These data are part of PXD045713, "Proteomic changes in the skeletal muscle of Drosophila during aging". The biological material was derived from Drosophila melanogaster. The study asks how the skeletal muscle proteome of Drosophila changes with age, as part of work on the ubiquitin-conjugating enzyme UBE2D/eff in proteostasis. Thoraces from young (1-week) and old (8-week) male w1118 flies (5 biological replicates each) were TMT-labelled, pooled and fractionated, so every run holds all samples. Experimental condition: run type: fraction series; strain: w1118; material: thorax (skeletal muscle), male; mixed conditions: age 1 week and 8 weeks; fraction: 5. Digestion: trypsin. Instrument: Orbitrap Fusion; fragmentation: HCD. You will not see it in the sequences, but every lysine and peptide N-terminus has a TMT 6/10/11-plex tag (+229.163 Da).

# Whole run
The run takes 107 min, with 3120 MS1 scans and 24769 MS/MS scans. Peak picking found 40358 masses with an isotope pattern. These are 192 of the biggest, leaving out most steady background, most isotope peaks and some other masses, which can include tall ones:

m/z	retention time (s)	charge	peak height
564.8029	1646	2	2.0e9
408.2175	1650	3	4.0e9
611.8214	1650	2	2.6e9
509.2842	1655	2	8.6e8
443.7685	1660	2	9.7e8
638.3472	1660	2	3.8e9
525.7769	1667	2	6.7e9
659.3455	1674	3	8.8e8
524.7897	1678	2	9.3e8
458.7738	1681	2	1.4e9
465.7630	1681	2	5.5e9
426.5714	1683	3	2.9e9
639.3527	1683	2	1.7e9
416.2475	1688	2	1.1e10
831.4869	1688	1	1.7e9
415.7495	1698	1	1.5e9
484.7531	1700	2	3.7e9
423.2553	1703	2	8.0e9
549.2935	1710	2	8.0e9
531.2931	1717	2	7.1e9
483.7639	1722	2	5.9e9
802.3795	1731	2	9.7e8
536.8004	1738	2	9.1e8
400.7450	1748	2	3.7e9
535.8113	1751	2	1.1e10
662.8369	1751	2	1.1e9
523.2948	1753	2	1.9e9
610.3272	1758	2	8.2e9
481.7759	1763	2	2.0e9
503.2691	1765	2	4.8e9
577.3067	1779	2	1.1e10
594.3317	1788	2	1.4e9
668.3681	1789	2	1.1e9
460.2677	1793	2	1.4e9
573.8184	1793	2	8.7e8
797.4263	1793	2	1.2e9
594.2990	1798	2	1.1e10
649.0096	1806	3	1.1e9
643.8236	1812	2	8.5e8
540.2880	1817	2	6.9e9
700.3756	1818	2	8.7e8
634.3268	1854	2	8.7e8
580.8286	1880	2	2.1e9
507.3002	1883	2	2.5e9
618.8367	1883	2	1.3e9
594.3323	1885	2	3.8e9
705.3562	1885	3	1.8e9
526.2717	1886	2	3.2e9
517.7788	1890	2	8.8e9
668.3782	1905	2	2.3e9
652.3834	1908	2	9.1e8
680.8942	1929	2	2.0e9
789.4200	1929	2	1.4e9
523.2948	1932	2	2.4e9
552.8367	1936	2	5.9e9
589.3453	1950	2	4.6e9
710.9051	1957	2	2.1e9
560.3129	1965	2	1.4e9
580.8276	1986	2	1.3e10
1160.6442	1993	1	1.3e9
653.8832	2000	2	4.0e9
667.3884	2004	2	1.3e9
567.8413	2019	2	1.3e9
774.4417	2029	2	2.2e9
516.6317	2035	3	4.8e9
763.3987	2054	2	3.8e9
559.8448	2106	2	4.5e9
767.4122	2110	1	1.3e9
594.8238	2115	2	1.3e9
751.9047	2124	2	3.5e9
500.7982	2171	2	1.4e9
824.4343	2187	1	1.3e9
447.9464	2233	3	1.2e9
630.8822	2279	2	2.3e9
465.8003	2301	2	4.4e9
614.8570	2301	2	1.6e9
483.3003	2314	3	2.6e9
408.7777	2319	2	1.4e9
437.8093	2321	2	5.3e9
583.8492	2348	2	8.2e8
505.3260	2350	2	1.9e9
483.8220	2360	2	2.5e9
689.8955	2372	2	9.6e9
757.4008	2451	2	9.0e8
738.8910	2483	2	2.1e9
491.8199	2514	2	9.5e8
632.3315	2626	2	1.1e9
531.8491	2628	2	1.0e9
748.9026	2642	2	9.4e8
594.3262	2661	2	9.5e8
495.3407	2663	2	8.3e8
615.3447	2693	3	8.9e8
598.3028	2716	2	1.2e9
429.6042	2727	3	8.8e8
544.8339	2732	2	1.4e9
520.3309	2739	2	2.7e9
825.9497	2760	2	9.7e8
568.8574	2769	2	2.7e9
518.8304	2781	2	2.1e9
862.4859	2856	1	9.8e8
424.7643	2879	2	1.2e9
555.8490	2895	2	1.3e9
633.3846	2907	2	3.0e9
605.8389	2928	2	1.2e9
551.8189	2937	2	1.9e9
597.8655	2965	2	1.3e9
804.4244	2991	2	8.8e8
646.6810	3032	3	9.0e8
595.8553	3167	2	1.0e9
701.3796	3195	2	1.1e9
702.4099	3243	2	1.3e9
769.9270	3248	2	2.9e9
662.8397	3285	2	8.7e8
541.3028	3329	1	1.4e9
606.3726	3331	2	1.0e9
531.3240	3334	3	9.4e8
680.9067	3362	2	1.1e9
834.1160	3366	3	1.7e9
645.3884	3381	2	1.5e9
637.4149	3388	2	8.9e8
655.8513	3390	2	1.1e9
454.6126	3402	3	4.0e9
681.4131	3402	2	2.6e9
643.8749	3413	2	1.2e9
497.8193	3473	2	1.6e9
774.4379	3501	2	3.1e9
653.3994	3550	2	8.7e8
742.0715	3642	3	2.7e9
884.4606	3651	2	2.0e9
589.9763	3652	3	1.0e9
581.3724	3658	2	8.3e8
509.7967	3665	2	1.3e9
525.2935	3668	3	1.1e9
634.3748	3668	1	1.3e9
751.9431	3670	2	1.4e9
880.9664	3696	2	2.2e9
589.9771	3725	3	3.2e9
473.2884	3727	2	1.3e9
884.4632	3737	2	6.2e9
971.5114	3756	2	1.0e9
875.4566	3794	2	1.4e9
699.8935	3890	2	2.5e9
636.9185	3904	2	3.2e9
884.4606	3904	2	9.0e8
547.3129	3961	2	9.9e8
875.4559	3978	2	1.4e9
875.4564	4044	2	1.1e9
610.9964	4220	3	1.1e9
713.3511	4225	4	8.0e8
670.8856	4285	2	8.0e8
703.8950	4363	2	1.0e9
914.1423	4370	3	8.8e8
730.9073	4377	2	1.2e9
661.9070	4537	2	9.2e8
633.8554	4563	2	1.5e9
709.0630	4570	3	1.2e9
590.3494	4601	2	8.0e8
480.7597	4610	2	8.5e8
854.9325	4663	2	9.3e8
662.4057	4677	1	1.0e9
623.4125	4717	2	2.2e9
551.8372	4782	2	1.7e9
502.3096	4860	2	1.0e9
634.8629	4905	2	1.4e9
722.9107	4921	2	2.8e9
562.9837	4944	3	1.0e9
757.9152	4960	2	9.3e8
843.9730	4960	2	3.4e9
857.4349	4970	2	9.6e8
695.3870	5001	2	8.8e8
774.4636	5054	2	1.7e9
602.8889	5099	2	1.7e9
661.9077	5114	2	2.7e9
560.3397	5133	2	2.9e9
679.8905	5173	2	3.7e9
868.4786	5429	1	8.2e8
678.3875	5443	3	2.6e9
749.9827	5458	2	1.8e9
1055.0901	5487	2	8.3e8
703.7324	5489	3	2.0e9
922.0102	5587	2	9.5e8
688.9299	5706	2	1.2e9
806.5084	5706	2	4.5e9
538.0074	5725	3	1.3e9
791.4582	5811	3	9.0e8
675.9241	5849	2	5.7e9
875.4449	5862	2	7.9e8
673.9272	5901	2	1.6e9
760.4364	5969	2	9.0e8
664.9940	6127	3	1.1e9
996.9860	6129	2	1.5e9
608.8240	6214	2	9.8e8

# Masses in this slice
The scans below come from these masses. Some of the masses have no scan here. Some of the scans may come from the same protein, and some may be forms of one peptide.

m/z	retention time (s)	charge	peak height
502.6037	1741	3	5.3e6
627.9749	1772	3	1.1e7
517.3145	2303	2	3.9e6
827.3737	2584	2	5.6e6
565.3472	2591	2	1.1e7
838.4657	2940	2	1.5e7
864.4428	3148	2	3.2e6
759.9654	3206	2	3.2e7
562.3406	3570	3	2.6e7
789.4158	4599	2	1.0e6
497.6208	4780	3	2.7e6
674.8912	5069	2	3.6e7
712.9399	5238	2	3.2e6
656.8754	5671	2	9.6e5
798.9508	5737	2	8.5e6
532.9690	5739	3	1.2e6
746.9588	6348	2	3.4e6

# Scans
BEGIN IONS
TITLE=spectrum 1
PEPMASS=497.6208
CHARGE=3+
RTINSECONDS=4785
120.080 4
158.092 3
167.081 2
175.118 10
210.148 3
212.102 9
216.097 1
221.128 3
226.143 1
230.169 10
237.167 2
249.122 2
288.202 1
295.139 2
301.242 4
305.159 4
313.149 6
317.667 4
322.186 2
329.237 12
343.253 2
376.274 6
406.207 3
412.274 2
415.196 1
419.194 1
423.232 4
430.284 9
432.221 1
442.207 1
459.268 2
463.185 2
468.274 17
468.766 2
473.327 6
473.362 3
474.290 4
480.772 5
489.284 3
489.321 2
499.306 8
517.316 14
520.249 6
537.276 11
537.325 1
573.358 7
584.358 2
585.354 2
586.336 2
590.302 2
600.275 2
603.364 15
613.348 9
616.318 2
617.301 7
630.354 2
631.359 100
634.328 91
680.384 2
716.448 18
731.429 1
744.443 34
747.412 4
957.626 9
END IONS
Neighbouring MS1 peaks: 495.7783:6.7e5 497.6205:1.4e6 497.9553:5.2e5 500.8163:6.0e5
What each peak is: {"y1 +R": 175.118, "y2 +F": 322.186, "y3 +T": 423.232, "y4 +N": 537.276, "y5 +P": 634.328, "y5(2+)": 317.667, "y6 +L": 747.412, "b1 +V": 329.237, "b2 +T": 430.284, "b3 +S": 517.316, "b4 +N": 631.359, "b5 +L": 744.443, "y1-NH3": 158.092, "y2-NH3": 305.159, "y3-NH3": 406.207, "y4-NH3": 520.249, "y5-H2O": 616.318, "y5-NH3": 617.301, "b2-H2O": 412.274, "b3-H2O": 499.306, "b4-H2O": 613.348, "a1": 301.242, "a3": 489.321, "a4": 603.364, "a5": 716.448, "int PN": 212.102, "int NT": 216.097, "int TF-CO": 221.128, "int TF": 249.122, "int PNT-H2O": 295.139, "int PNT": 313.149, "imm(F)": 120.080, "whole tag": 230.169}
Candidates, best first:
1) VTSNLLPNTFR | very strong
Protein: Alpha-tubulin N-acetyltransferase 1 (Atat, Q9VSY4)

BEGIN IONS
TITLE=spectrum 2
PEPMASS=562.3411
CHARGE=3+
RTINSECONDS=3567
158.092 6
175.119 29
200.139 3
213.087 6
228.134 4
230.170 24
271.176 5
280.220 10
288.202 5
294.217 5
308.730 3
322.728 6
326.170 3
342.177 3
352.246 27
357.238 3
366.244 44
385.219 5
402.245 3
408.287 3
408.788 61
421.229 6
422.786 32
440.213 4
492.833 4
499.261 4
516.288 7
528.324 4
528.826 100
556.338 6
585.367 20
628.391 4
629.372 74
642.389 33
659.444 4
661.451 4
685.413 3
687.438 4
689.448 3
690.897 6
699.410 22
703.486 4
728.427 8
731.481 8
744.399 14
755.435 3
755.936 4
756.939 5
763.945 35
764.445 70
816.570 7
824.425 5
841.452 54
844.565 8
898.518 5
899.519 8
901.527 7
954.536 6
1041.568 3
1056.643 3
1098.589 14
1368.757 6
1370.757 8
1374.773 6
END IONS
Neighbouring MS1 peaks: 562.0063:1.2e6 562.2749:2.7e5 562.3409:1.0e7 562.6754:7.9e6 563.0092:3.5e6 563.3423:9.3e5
What each peak is: {"y1 +R": 175.119, "y2 +L": 288.202, "y3 +N": 402.245, "y4 +N": 516.288, "y5 +L": 629.372, "y6 +D": 744.399, "y7 +P": 841.452, "y7(2+)": 421.229, "y8 +L": 954.536, "y9 +S": 1041.568, "y10 +G": 1098.589, "b1(2+) +K": 294.217, "b2(2+) +G": 322.728, "b3 +S": 731.481, "b3(2+)": 366.244, "b4 +L": 844.565, "b4(2+)": 422.786, "b6 +PD": 1056.643, "b6(2+)": 528.826, "b7(2+) +L": 585.367, "b8(2+) +N": 642.389, "b9(2+) +N": 699.410, "y1-NH3": 158.092, "y2-NH3": 271.176, "y3-NH3": 385.219, "y4-NH3": 499.261, "y7-NH3": 824.425, "b3-H2O(2+)": 357.238, "b9-NH3(2+)": 690.897, "a3": 703.486, "a4": 816.570, "precursor-H2O(3+)": 556.338, "int LN-CO": 200.139, "int PD": 213.087, "int LN": 228.134, "int LPD": 326.170, "int LNN": 342.177, "int PDLN": 440.213, "whole tag": 230.170}
Candidates, best first:
1) KGSLPDLNNLR | very strong
Protein: Transferrin 2 (Tsf2, Q9VTZ5)

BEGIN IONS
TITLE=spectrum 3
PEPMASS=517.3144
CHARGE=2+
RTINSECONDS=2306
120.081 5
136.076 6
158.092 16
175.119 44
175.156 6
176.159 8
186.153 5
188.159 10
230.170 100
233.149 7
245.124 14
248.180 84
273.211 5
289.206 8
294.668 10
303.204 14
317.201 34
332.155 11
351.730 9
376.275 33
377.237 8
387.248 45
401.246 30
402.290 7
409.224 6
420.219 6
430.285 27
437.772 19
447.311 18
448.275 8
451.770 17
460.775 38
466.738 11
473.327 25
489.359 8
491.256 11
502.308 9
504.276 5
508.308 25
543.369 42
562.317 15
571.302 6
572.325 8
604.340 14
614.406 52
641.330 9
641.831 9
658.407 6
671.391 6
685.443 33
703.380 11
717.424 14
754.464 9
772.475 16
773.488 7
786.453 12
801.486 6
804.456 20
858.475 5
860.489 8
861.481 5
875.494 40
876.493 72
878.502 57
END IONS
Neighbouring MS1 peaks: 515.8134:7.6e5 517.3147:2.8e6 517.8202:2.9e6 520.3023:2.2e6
What each peak is: {"y1 +R": 175.119, "y4 +ASS": 420.219, "y5 +A": 491.256, "y6 +L": 604.340, "y7 +L": 717.424, "b1 +S": 317.201, "b2 +L": 430.285, "b3 +L": 543.369, "b4 +A": 614.406, "b5 +A": 685.443, "b6 +S": 772.475, "y1-NH3": 158.092, "y2-NH3": 245.124, "y3-NH3": 332.155, "b6-H2O": 754.464, "a1": 289.206, "a2": 402.290, "precursor-H2O(2+)": 508.308, "whole tag": 230.170}
Candidates, best first:
1) SLLAASSR | very strong
Protein: HECT-type E3 ubiquitin transferase (HUWE1, X2JF73)

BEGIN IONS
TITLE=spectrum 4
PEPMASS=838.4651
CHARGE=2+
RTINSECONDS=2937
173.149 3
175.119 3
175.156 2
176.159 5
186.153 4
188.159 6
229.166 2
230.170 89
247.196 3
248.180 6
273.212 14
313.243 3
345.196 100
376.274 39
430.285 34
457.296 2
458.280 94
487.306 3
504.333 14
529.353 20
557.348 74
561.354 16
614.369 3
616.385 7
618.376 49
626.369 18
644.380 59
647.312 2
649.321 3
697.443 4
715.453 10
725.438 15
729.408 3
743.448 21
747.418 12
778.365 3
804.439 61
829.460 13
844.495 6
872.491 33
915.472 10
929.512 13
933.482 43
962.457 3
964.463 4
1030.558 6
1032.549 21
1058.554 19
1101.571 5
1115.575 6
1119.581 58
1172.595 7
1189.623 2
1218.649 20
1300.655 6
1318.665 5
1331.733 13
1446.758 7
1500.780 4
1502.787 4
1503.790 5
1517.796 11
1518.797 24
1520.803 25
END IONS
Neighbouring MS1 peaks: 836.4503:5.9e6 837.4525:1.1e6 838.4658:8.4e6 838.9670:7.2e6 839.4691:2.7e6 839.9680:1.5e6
What each peak is: {"y1 +K": 376.274, "y2 +Q": 504.333, "y3 +G": 561.354, "y4 +G": 618.376, "y5 +E": 747.418, "y6 +G": 804.439, "y7 +E": 933.482, "y8 +V": 1032.549, "y9 +S": 1119.581, "y10 +V": 1218.649, "y11 +L": 1331.733, "b1 +D": 345.196, "b2 +L": 458.280, "b3 +V": 557.348, "b4 +S": 644.380, "b5 +V": 743.448, "b6 +E": 872.491, "b7 +G": 929.512, "b8 +E": 1058.554, "b9 +G": 1115.575, "b10 +G": 1172.595, "b11 +Q": 1300.655, "y2-NH3": 487.306, "y5-H2O": 729.408, "y7-H2O": 915.472, "y9-H2O": 1101.571, "b4-H2O": 626.369, "b5-H2O": 725.438, "a2": 430.285, "a3": 529.353, "a4": 616.385, "a5": 715.453, "a6": 844.495, "a8": 1030.558, "precursor-H2O(2+)": 829.460, "whole tag": 230.170}
Candidates, best first:
1) DLVSVEGEGGQK | very strong
Protein: Synaptotagmin 1, isoform H (Syt1, X2J979)

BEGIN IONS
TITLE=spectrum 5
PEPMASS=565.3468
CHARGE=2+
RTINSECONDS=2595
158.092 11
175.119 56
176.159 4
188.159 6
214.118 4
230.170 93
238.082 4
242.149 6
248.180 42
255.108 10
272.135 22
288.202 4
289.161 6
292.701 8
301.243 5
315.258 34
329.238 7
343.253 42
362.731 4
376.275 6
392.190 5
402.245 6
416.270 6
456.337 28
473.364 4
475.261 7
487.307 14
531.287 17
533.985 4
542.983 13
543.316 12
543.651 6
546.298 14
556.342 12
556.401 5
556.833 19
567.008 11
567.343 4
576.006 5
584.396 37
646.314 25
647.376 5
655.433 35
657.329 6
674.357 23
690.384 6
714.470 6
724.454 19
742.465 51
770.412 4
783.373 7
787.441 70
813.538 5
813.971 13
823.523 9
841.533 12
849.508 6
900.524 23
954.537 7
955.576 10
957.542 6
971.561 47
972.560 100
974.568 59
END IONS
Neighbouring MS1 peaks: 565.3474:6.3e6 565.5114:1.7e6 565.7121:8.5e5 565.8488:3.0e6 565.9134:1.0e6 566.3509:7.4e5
What each peak is: {"y1 +R": 175.119, "y2 +N": 289.161, "y4 +SV": 475.261, "y5 +A": 546.298, "y6 +Q": 674.357, "y7 +L": 787.441, "b1 +I": 343.253, "b2 +L": 456.337, "b3 +Q": 584.396, "b4 +A": 655.433, "b5 +S": 742.465, "b6 +V": 841.533, "b7 +N": 955.576, "y1-NH3": 158.092, "y2-NH3": 272.135, "y6-NH3": 657.329, "y7-NH3": 770.412, "b5-H2O": 724.454, "b6-H2O": 823.523, "a1": 315.258, "a3": 556.401, "a5": 714.470, "a6": 813.538, "precursor-H2O(2+)": 556.342, "precursor-NH3(2+)": 556.833, "int VN": 214.118, "int LQ": 242.149, "whole tag": 230.170}
Candidates, best first:
1) ILQASVNR | very strong
Protein: von Willebrand factor A domain-containing protein 8 (c12.2, M9PHH0)

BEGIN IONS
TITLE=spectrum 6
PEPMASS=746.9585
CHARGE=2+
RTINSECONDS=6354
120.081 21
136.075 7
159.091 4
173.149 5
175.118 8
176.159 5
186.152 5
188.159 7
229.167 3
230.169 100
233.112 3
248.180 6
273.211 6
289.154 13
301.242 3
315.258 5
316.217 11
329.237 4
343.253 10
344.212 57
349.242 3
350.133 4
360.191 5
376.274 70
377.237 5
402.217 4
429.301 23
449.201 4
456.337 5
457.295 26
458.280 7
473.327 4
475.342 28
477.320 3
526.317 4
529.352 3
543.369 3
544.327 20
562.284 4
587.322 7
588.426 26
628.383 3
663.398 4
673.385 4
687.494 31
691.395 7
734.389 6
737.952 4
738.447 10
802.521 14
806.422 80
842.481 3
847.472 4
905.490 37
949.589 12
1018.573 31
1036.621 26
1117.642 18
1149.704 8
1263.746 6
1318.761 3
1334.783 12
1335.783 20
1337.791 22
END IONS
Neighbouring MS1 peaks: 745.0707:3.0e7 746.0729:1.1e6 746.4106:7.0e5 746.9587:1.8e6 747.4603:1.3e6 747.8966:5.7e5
What each peak is: {"y1 +K": 376.274, "y2 +V": 475.342, "y3 +L": 588.426, "y4 +V": 687.494, "y5 +D": 802.521, "y6 +F": 949.589, "y7 +S": 1036.621, "y8 +I": 1149.704, "b1 +N": 344.212, "b2 +I": 457.295, "b3 +S": 544.327, "b4 +F": 691.395, "b5 +D": 806.422, "b6 +V": 905.490, "b7 +L": 1018.573, "b8 +V": 1117.642, "b3-H2O": 526.317, "b4-H2O": 673.385, "a1": 316.217, "a2": 429.301, "a4": 663.398, "precursor-H2O(2+)": 737.952, "precursor-NH3(2+)": 738.447, "int SFD": 350.133, "int SFDV": 449.201, "imm(F)": 120.081, "whole tag": 230.169}
Candidates, best first:
1) NISFDVLVK | very strong
Protein: RE60063p (Dmel\CG17883, Q9W5H8)

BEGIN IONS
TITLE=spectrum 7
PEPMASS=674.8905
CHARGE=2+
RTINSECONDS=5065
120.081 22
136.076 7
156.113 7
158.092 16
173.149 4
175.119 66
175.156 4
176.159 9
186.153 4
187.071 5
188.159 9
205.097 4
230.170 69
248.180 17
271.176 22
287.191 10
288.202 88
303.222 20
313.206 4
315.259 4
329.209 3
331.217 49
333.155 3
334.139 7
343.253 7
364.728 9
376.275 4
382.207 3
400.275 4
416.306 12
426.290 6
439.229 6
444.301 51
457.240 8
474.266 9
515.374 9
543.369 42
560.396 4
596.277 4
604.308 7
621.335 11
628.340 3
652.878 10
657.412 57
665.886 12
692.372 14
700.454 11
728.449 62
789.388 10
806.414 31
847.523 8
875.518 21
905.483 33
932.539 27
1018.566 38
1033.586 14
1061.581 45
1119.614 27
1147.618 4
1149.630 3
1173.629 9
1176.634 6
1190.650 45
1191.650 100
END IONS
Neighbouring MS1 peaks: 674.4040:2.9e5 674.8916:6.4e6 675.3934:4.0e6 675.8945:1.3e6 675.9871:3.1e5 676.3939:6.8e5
What each peak is: {"y1 +R": 175.119, "y2 +L": 288.202, "y4 +GE": 474.266, "y5 +F": 621.335, "y6 +A": 692.372, "y7 +N": 806.414, "y8 +V": 905.483, "y9 +L": 1018.566, "b1 +T": 331.217, "b2 +L": 444.301, "b3 +V": 543.369, "b4 +N": 657.412, "b5 +A": 728.449, "b6 +F": 875.518, "b7 +G": 932.539, "b8 +E": 1061.581, "y1-NH3": 158.092, "y2-NH3": 271.176, "y4-NH3": 457.240, "y5-NH3": 604.308, "y7-NH3": 789.388, "b2-H2O": 426.290, "a1": 303.222, "a2": 416.306, "a3": 515.374, "a5": 700.454, "a6": 847.523, "a8": 1033.586, "precursor-H2O(2+)": 665.886, "int GE": 187.071, "int FG": 205.097, "int NAF": 333.155, "int FGE": 334.139, "imm(F)": 120.081, "whole tag": 230.170}
Candidates, best first:
1) TLVNAFGELR | very strong
Protein: von Willebrand factor A domain-containing protein 8 (c12.2, M9PHH0)

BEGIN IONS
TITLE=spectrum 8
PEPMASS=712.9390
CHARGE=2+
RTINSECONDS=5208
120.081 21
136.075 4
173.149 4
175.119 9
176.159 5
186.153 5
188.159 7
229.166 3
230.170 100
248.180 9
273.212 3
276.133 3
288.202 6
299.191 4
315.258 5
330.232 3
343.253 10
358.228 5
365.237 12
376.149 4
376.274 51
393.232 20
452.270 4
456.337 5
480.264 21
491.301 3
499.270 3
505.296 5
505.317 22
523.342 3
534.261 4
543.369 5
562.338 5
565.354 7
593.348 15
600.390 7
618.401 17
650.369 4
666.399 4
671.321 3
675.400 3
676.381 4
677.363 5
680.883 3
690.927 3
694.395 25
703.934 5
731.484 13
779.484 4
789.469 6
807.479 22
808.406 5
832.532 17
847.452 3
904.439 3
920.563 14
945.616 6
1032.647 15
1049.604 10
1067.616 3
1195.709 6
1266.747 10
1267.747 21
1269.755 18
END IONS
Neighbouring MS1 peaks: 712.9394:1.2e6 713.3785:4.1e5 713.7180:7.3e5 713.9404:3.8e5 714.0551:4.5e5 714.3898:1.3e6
What each peak is: {"y1 +K": 376.274, "y2 +E": 505.317, "y3 +I": 618.401, "y4 +L": 731.484, "y5 +T": 832.532, "y6 +L": 945.616, "y7 +S": 1032.647, "b1 +Y": 393.232, "b2 +S": 480.264, "b3 +L": 593.348, "b4 +T": 694.395, "b5 +L": 807.479, "b6 +I": 920.563, "b7 +E": 1049.604, "y3-H2O": 600.390, "b4-H2O": 676.381, "b5-H2O": 789.469, "a1": 365.237, "a2": 452.270, "a3": 565.354, "a4": 666.399, "a5": 779.484, "precursor-H2O(2+)": 703.934, "imm(Y)": 136.075, "whole tag": 230.170}
Candidates, best first:
1) YSLTLIEK | very strong
Protein: RE60063p (Dmel\CG17883, Q9W5H8)

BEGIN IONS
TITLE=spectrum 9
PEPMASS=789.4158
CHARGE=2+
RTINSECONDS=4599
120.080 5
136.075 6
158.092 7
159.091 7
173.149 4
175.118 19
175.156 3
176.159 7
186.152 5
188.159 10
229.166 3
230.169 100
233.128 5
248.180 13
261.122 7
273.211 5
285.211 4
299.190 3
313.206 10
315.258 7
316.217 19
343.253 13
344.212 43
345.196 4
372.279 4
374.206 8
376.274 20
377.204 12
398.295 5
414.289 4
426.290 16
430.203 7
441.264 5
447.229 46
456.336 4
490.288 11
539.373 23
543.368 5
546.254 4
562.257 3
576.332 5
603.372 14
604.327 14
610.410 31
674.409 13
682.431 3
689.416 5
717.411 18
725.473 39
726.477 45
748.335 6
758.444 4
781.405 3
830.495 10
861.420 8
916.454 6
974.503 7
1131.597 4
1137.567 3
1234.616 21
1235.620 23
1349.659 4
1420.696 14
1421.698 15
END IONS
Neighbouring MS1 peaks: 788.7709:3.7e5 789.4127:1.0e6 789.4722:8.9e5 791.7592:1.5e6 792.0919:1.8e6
What each peak is: {"y1 +R": 175.118, "y4 +NGT": 447.229, "y5 +D": 562.257, "y6 +W": 748.335, "y7 +I": 861.420, "y8 +L": 974.503, "y9 +Y": 1137.567, "y10 +P": 1234.616, "b1 +N": 344.212, "b2 +P": 441.264, "b3 +Y": 604.327, "b4 +L": 717.411, "b5 +I": 830.495, "b7 +WD": 1131.597, "y1-NH3": 158.092, "y4-NH3": 430.203, "a1": 316.217, "a3": 576.332, "a4": 689.416, "int PYL": 374.206, "imm(Y)": 136.075, "imm(W)": 159.091, "whole tag": 230.169, "y10 isotope": 1235.620}
Candidates, best first:
1) NPYLIWDNGTR | very strong
Protein: Receptor mediated endocytosis 8, isoform A (Rme-8, A1Z7S0)

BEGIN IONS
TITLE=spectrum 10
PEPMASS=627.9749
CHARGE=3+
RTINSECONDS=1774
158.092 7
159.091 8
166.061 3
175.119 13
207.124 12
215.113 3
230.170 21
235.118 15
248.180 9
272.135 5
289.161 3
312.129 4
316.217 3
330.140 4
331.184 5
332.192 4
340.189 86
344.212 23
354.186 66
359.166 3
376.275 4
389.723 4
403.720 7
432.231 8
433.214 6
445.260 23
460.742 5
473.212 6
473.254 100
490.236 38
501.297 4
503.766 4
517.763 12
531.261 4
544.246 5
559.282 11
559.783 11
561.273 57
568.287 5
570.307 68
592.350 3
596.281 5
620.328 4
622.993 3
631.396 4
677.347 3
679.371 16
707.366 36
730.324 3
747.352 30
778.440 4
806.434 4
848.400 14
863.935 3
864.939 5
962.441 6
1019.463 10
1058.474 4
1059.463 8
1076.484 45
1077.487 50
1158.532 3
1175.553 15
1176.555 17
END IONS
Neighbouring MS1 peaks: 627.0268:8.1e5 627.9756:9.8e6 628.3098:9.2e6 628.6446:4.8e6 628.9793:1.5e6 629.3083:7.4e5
What each peak is: {"y1 +R": 175.119, "y3 +GG": 289.161, "y5 +GS": 433.214, "y6 +G": 490.236, "y7 +A": 561.273, "y8 +W": 747.352, "y9 +T": 848.400, "y10 +N": 962.441, "y11 +G": 1019.463, "y12 +G": 1076.484, "y13 +V": 1175.553, "b1 +N": 344.212, "b2 +E": 473.254, "b3 +P": 570.307, "b4 +H": 707.366, "b4(2+)": 354.186, "b5 +V": 806.434, "b5(2+)": 403.720, "b6(2+) +G": 432.231, "b7(2+) +G": 460.742, "b8(2+) +N": 517.763, "b9(2+) +T": 568.287, "y1-NH3": 158.092, "y2-NH3": 215.113, "y3-NH3": 272.135, "y4-NH3": 359.166, "y6-NH3": 473.212, "y7-NH3": 544.246, "y8-NH3": 730.324, "y12-H2O": 1058.474, "y12-NH3": 1059.463, "y13-NH3": 1158.532, "b9-H2O(2+)": 559.282, "a1": 316.217, "a2": 445.260, "a4": 679.371, "a5": 778.440, "int PH-CO": 207.124, "int PH": 235.118, "int GGNT": 330.140, "imm(W)": 159.091, "whole tag": 230.170, "b9-H2O(2+) isotope": 559.783, "y12 isotope": 1077.487, "y13 isotope": 1176.555}
Candidates, best first:
1) NEPHVGGNTWAGGSGGR | very strong
Protein: von Willebrand factor A domain-containing protein 8 (c12.2, M9PHH0)

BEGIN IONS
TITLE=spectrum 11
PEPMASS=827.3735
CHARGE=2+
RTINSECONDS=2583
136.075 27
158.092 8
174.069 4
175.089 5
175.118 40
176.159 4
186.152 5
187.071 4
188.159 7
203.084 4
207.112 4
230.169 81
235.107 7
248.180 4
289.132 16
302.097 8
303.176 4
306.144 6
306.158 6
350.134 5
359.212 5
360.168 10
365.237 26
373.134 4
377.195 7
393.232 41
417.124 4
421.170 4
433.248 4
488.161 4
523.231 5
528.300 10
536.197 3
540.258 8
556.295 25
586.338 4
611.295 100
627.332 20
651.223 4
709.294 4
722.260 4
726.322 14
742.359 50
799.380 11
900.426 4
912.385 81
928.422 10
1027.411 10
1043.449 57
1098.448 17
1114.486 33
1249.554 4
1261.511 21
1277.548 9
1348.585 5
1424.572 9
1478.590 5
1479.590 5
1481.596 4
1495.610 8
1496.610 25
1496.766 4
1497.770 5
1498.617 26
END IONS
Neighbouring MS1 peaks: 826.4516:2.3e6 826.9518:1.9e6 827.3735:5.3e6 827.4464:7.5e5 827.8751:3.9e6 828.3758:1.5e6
What each peak is: {"y1 +R": 175.118, "y2 +M": 306.158, "y3 +A": 377.195, "y4 +Y": 540.258, "y5 +A": 611.295, "y6 +D": 726.322, "y8 +GE": 912.385, "y9 +D": 1027.411, "y10 +A": 1098.448, "y11 +Y": 1261.511, "b1 +Y": 393.232, "b2 +Y": 556.295, "b3 +A": 627.332, "b4 +D": 742.359, "b5 +G": 799.380, "b6 +E": 928.422, "b7 +D": 1043.449, "b8 +A": 1114.486, "b9 +Y": 1277.548, "b10 +A": 1348.585, "y1-NH3": 158.092, "y2-NH3": 289.132, "y3-NH3": 360.168, "y4-NH3": 523.231, "y6-NH3": 709.294, "a1": 365.237, "a2": 528.300, "a6": 900.426, "a9": 1249.554, "int AM-CO": 175.089, "int AD": 187.071, "int AM": 203.084, "int YA-CO": 207.112, "int YA": 235.107, "int DGE": 302.097, "int AYA": 306.144, "int YAD": 350.134, "int ADGE": 373.134, "int DGED": 417.124, "int DAYA": 421.170, "imm(Y)": 136.075, "whole tag": 230.169}
Candidates, best first:
1) YYADGEDAYAMR | very strong
Protein: N-terminal amino-acid N(alpha)-acetyltransferase NatA (vnc, Q9VT75)

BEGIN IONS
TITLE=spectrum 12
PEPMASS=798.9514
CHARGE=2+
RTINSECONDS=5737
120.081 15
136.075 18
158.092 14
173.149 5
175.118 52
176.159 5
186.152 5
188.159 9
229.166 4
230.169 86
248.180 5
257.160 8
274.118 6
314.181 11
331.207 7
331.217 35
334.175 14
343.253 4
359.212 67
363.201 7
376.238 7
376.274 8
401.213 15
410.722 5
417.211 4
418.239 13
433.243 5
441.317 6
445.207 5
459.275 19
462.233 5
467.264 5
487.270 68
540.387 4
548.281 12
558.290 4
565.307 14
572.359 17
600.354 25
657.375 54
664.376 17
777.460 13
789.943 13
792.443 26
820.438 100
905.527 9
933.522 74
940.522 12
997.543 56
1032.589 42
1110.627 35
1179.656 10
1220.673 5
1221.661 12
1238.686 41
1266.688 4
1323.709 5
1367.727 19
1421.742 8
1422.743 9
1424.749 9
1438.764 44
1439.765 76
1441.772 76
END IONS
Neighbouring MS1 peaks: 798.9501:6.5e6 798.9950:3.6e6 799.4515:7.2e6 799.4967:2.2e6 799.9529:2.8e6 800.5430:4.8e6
What each peak is: {"y1 +R": 175.118, "y3 +GV": 331.207, "y4 +S": 418.239, "y5 +F": 565.307, "y6 +V": 664.376, "y7 +I": 777.460, "y8 +Y": 940.522, "y9 +G": 997.543, "y10 +L": 1110.627, "y11 +Q": 1238.686, "b1 +E": 359.212, "b2 +Q": 487.270, "b3 +L": 600.354, "b4 +G": 657.375, "b5 +Y": 820.438, "b6 +I": 933.522, "b7 +V": 1032.589, "b8 +F": 1179.656, "b9 +S": 1266.688, "b10 +G": 1323.709, "y1-NH3": 158.092, "y2-NH3": 257.160, "y3-NH3": 314.181, "y4-NH3": 401.213, "y5-NH3": 548.281, "y11-H2O": 1220.673, "y11-NH3": 1221.661, "a1": 331.217, "a2": 459.275, "a3": 572.359, "a5": 792.443, "a6": 905.527, "precursor-H2O(2+)": 789.943, "int LGY": 334.175, "int GYIV": 433.243, "int QLGY": 462.233, "imm(F)": 120.081, "imm(Y)": 136.075, "whole tag": 230.169}
Candidates, best first:
1) EQLGYIVFSGVR | very strong
Protein: Insulin-degrading enzyme (Ide, P22817)

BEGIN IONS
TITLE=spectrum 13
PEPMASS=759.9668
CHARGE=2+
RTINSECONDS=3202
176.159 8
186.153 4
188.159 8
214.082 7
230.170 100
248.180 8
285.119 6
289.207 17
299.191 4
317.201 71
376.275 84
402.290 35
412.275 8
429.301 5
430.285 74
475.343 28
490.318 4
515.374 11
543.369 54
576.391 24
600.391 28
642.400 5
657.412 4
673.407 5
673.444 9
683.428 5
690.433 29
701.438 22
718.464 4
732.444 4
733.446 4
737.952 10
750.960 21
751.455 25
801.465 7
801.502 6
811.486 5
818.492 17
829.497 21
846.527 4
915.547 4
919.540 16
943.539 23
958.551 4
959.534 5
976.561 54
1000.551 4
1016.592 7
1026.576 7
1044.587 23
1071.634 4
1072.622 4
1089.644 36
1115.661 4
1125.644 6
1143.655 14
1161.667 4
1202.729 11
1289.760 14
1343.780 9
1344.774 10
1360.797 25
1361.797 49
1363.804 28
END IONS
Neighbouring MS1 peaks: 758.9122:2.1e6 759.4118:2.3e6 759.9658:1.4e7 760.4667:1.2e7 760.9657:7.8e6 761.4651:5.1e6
What each peak is: {"y1 +K": 376.275, "y2 +V": 475.343, "y6": 818.492, "y7 +T": 919.540, "y8 +G": 976.561, "y9 +L": 1089.644, "y10 +L": 1202.729, "b1 +S": 317.201, "b2 +L": 430.285, "b3 +L": 543.369, "b4 +G": 600.391, "b5 +T": 701.438, "b9": 1044.587, "b10 +V": 1143.655, "y6-NH3": 801.465, "y8-H2O": 958.551, "y8-NH3": 959.534, "y9-H2O": 1071.634, "y9-NH3": 1072.622, "b2-H2O": 412.275, "b5-H2O": 683.428, "b9-H2O": 1026.576, "b10-H2O": 1125.644, "a1": 289.207, "a2": 402.290, "a3": 515.374, "a5": 673.444, "a9": 1016.592, "a10": 1115.661, "precursor-H2O(2+)": 750.960, "precursor-NH3(2+)": 751.455, "whole tag": 230.170}
Candidates, best first:
1) SLLGTSANAVK | weak
2) SLLTGSANAVK | very weak

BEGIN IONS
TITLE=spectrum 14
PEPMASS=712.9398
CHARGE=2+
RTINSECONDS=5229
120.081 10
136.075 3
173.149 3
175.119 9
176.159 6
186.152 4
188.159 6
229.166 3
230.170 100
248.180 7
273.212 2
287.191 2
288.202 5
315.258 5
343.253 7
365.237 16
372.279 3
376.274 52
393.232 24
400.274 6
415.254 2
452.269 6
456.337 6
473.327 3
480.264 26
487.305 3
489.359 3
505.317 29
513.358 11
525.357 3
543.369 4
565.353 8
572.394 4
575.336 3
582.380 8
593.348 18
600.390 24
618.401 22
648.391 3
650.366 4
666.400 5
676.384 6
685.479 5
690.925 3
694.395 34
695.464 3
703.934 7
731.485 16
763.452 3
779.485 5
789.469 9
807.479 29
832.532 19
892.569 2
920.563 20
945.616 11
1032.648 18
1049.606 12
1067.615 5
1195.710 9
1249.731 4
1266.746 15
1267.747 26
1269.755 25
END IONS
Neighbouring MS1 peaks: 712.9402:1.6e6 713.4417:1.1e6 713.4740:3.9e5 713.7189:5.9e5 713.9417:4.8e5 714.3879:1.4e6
The same precursor as scan 8 and at about the same time. The peaks in common include scan 8's b7, y1, y2, y3, y4, y5, y6 and y7.
What each peak is: {"y1 +K": 376.274, "y2 +E": 505.317, "y3 +I": 618.401, "y4 +L": 731.485, "y5 +T": 832.532, "y6 +L": 945.616, "y7 +S": 1032.648, "b1 +Y": 393.232, "b2 +S": 480.264, "b3 +L": 593.348, "b4 +T": 694.395, "b5 +L": 807.479, "b6 +I": 920.563, "b7 +E": 1049.606, "y2-H2O": 487.305, "y3-H2O": 600.390, "b3-H2O": 575.336, "b4-H2O": 676.384, "b5-H2O": 789.469, "a1": 365.237, "a2": 452.269, "a3": 565.353, "a4": 666.400, "a5": 779.485, "a6": 892.569, "precursor-H2O(2+)": 703.934, "int SLTL": 415.254, "imm(Y)": 136.075, "whole tag": 230.170}
Candidates, best first:
1) YSLTLIEK | very strong
Protein: RE60063p (Dmel\CG17883, Q9W5H8)

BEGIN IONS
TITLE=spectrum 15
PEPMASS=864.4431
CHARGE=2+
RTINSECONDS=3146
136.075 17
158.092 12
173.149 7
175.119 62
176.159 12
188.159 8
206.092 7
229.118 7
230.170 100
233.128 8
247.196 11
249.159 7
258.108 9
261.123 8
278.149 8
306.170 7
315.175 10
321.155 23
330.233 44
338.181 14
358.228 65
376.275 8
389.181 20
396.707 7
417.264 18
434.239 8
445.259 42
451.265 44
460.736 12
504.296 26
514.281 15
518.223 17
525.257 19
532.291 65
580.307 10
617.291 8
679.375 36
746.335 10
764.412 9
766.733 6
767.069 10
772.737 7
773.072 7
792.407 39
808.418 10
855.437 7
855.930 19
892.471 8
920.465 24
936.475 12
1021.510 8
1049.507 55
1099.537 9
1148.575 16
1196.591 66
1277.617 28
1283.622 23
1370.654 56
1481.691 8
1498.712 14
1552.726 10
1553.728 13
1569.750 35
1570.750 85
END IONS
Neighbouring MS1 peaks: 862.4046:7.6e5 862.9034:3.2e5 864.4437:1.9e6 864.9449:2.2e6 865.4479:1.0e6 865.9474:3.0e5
What each peak is: {"y1 +R": 175.119, "y2 +Y": 338.181, "y3 +L": 451.265, "y4 +E": 580.307, "y5 +V": 679.375, "y6 +E": 808.418, "y7 +Q": 936.475, "y8 +Y": 1099.537, "y9 +P": 1196.591, "y10 +S": 1283.622, "y11 +S": 1370.654, "b1 +Q": 358.228, "b2 +S": 445.259, "b3 +S": 532.291, "b5 +PY": 792.407, "b6 +Q": 920.465, "b7 +E": 1049.507, "b8 +V": 1148.575, "b9 +E": 1277.617, "y1-NH3": 158.092, "y2-NH3": 321.155, "y3-NH3": 434.239, "b3-H2O": 514.281, "a1": 330.233, "a2": 417.264, "a3": 504.296, "a5": 764.412, "a6": 892.471, "a7": 1021.510, "precursor-H2O(2+)": 855.437, "precursor-NH3(2+)": 855.930, "int EV": 229.118, "int PY-CO": 233.128, "int QE": 258.108, "int PY": 261.123, "int PYQ": 389.181, "int PYQE": 518.223, "int PYQEV": 617.291, "int PYQEVE": 746.335, "imm(Y)": 136.075, "whole tag": 230.170}
Candidates, best first:
1) QSSPYQEVELYR | very strong
Protein: Protein bark beetle (bark, M9NDE3)

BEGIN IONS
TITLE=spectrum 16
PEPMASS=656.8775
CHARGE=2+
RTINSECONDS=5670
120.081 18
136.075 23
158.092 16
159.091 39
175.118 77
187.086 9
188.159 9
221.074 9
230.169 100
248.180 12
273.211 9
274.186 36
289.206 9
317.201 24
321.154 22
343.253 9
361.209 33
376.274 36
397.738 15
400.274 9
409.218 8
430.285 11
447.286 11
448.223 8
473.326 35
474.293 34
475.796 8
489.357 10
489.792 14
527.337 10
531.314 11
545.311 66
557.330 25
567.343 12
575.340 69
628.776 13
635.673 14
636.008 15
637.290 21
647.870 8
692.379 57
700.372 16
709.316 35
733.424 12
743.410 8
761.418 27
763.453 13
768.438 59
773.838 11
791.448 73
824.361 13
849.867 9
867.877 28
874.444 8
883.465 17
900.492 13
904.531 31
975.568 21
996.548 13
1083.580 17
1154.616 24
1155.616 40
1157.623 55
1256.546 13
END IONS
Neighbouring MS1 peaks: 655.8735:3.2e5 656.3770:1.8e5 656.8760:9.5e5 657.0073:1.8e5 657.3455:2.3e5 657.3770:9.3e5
What each peak is: {"y1 +R": 175.118, "y3 +AY": 409.218, "y6 +FVL": 768.438, "y7 +D": 883.465, "y8 +I": 996.548, "b1 +S": 317.201, "b2 +I": 430.285, "b3 +D": 545.311, "b4 +F": 692.379, "b5 +V": 791.448, "b6 +L": 904.531, "b7 +A": 975.568, "y1-NH3": 158.092, "y2-NH3": 321.154, "a1": 289.206, "a5": 763.453, "precursor-H2O(2+)": 647.870, "imm(F)": 120.081, "imm(Y)": 136.075, "whole tag": 230.169}
Candidates, best first:
1) SIDFVLAYR | very strong
Protein: Anoctamin (subdued, A0A0B4JCY1)

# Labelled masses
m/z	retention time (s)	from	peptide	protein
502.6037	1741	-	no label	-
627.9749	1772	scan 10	NEPHVGGNTWAGGSGGR	c12.2
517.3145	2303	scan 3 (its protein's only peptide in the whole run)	SLLAASSR	HUWE1 (rests on one peptide)
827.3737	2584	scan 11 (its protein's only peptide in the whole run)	YYADGEDAYAMR	vnc (rests on one peptide)
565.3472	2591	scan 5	ILQASVNR	c12.2
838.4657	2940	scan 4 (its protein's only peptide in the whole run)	DLVSVEGEGGQK	Syt1 (rests on one peptide)
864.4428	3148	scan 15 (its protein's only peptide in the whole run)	QSSPYQEVELYR	bark (rests on one peptide)
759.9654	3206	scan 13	SLLGTSANAVK (only a guess)	-
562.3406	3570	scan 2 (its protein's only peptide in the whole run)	KGSLPDLNNLR	Tsf2 (rests on one peptide)
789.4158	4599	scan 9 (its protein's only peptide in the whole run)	NPYLIWDNGTR	Rme-8 (rests on one peptide)
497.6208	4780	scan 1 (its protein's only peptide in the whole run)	VTSNLLPNTFR	Atat (rests on one peptide)
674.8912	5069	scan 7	TLVNAFGELR	c12.2
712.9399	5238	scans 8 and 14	YSLTLIEK	RE60063p (Q9W5H8)
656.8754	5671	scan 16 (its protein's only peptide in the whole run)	SIDFVLAYR	subdued (rests on one peptide)
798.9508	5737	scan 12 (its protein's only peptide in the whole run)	EQLGYIVFSGVR	Ide (rests on one peptide)
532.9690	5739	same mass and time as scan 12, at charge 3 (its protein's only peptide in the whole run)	EQLGYIVFSGVR	Ide (rests on one peptide)
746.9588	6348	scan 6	NISFDVLVK	RE60063p (Q9W5H8)

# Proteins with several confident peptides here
- Scans 5, 7 and 10: 3 peptides of von Willebrand factor A domain-containing protein 8 (c12.2, M9PHH0). These scans cover residues 947-956, 1034-1041 and 1059-1075 of its 1403 residues.
- Scans 6, 8 and 14: 2 peptides of RE60063p (Dmel\CG17883, Q9W5H8). These scans cover residues 38-46 and 296-303 of its 378 residues.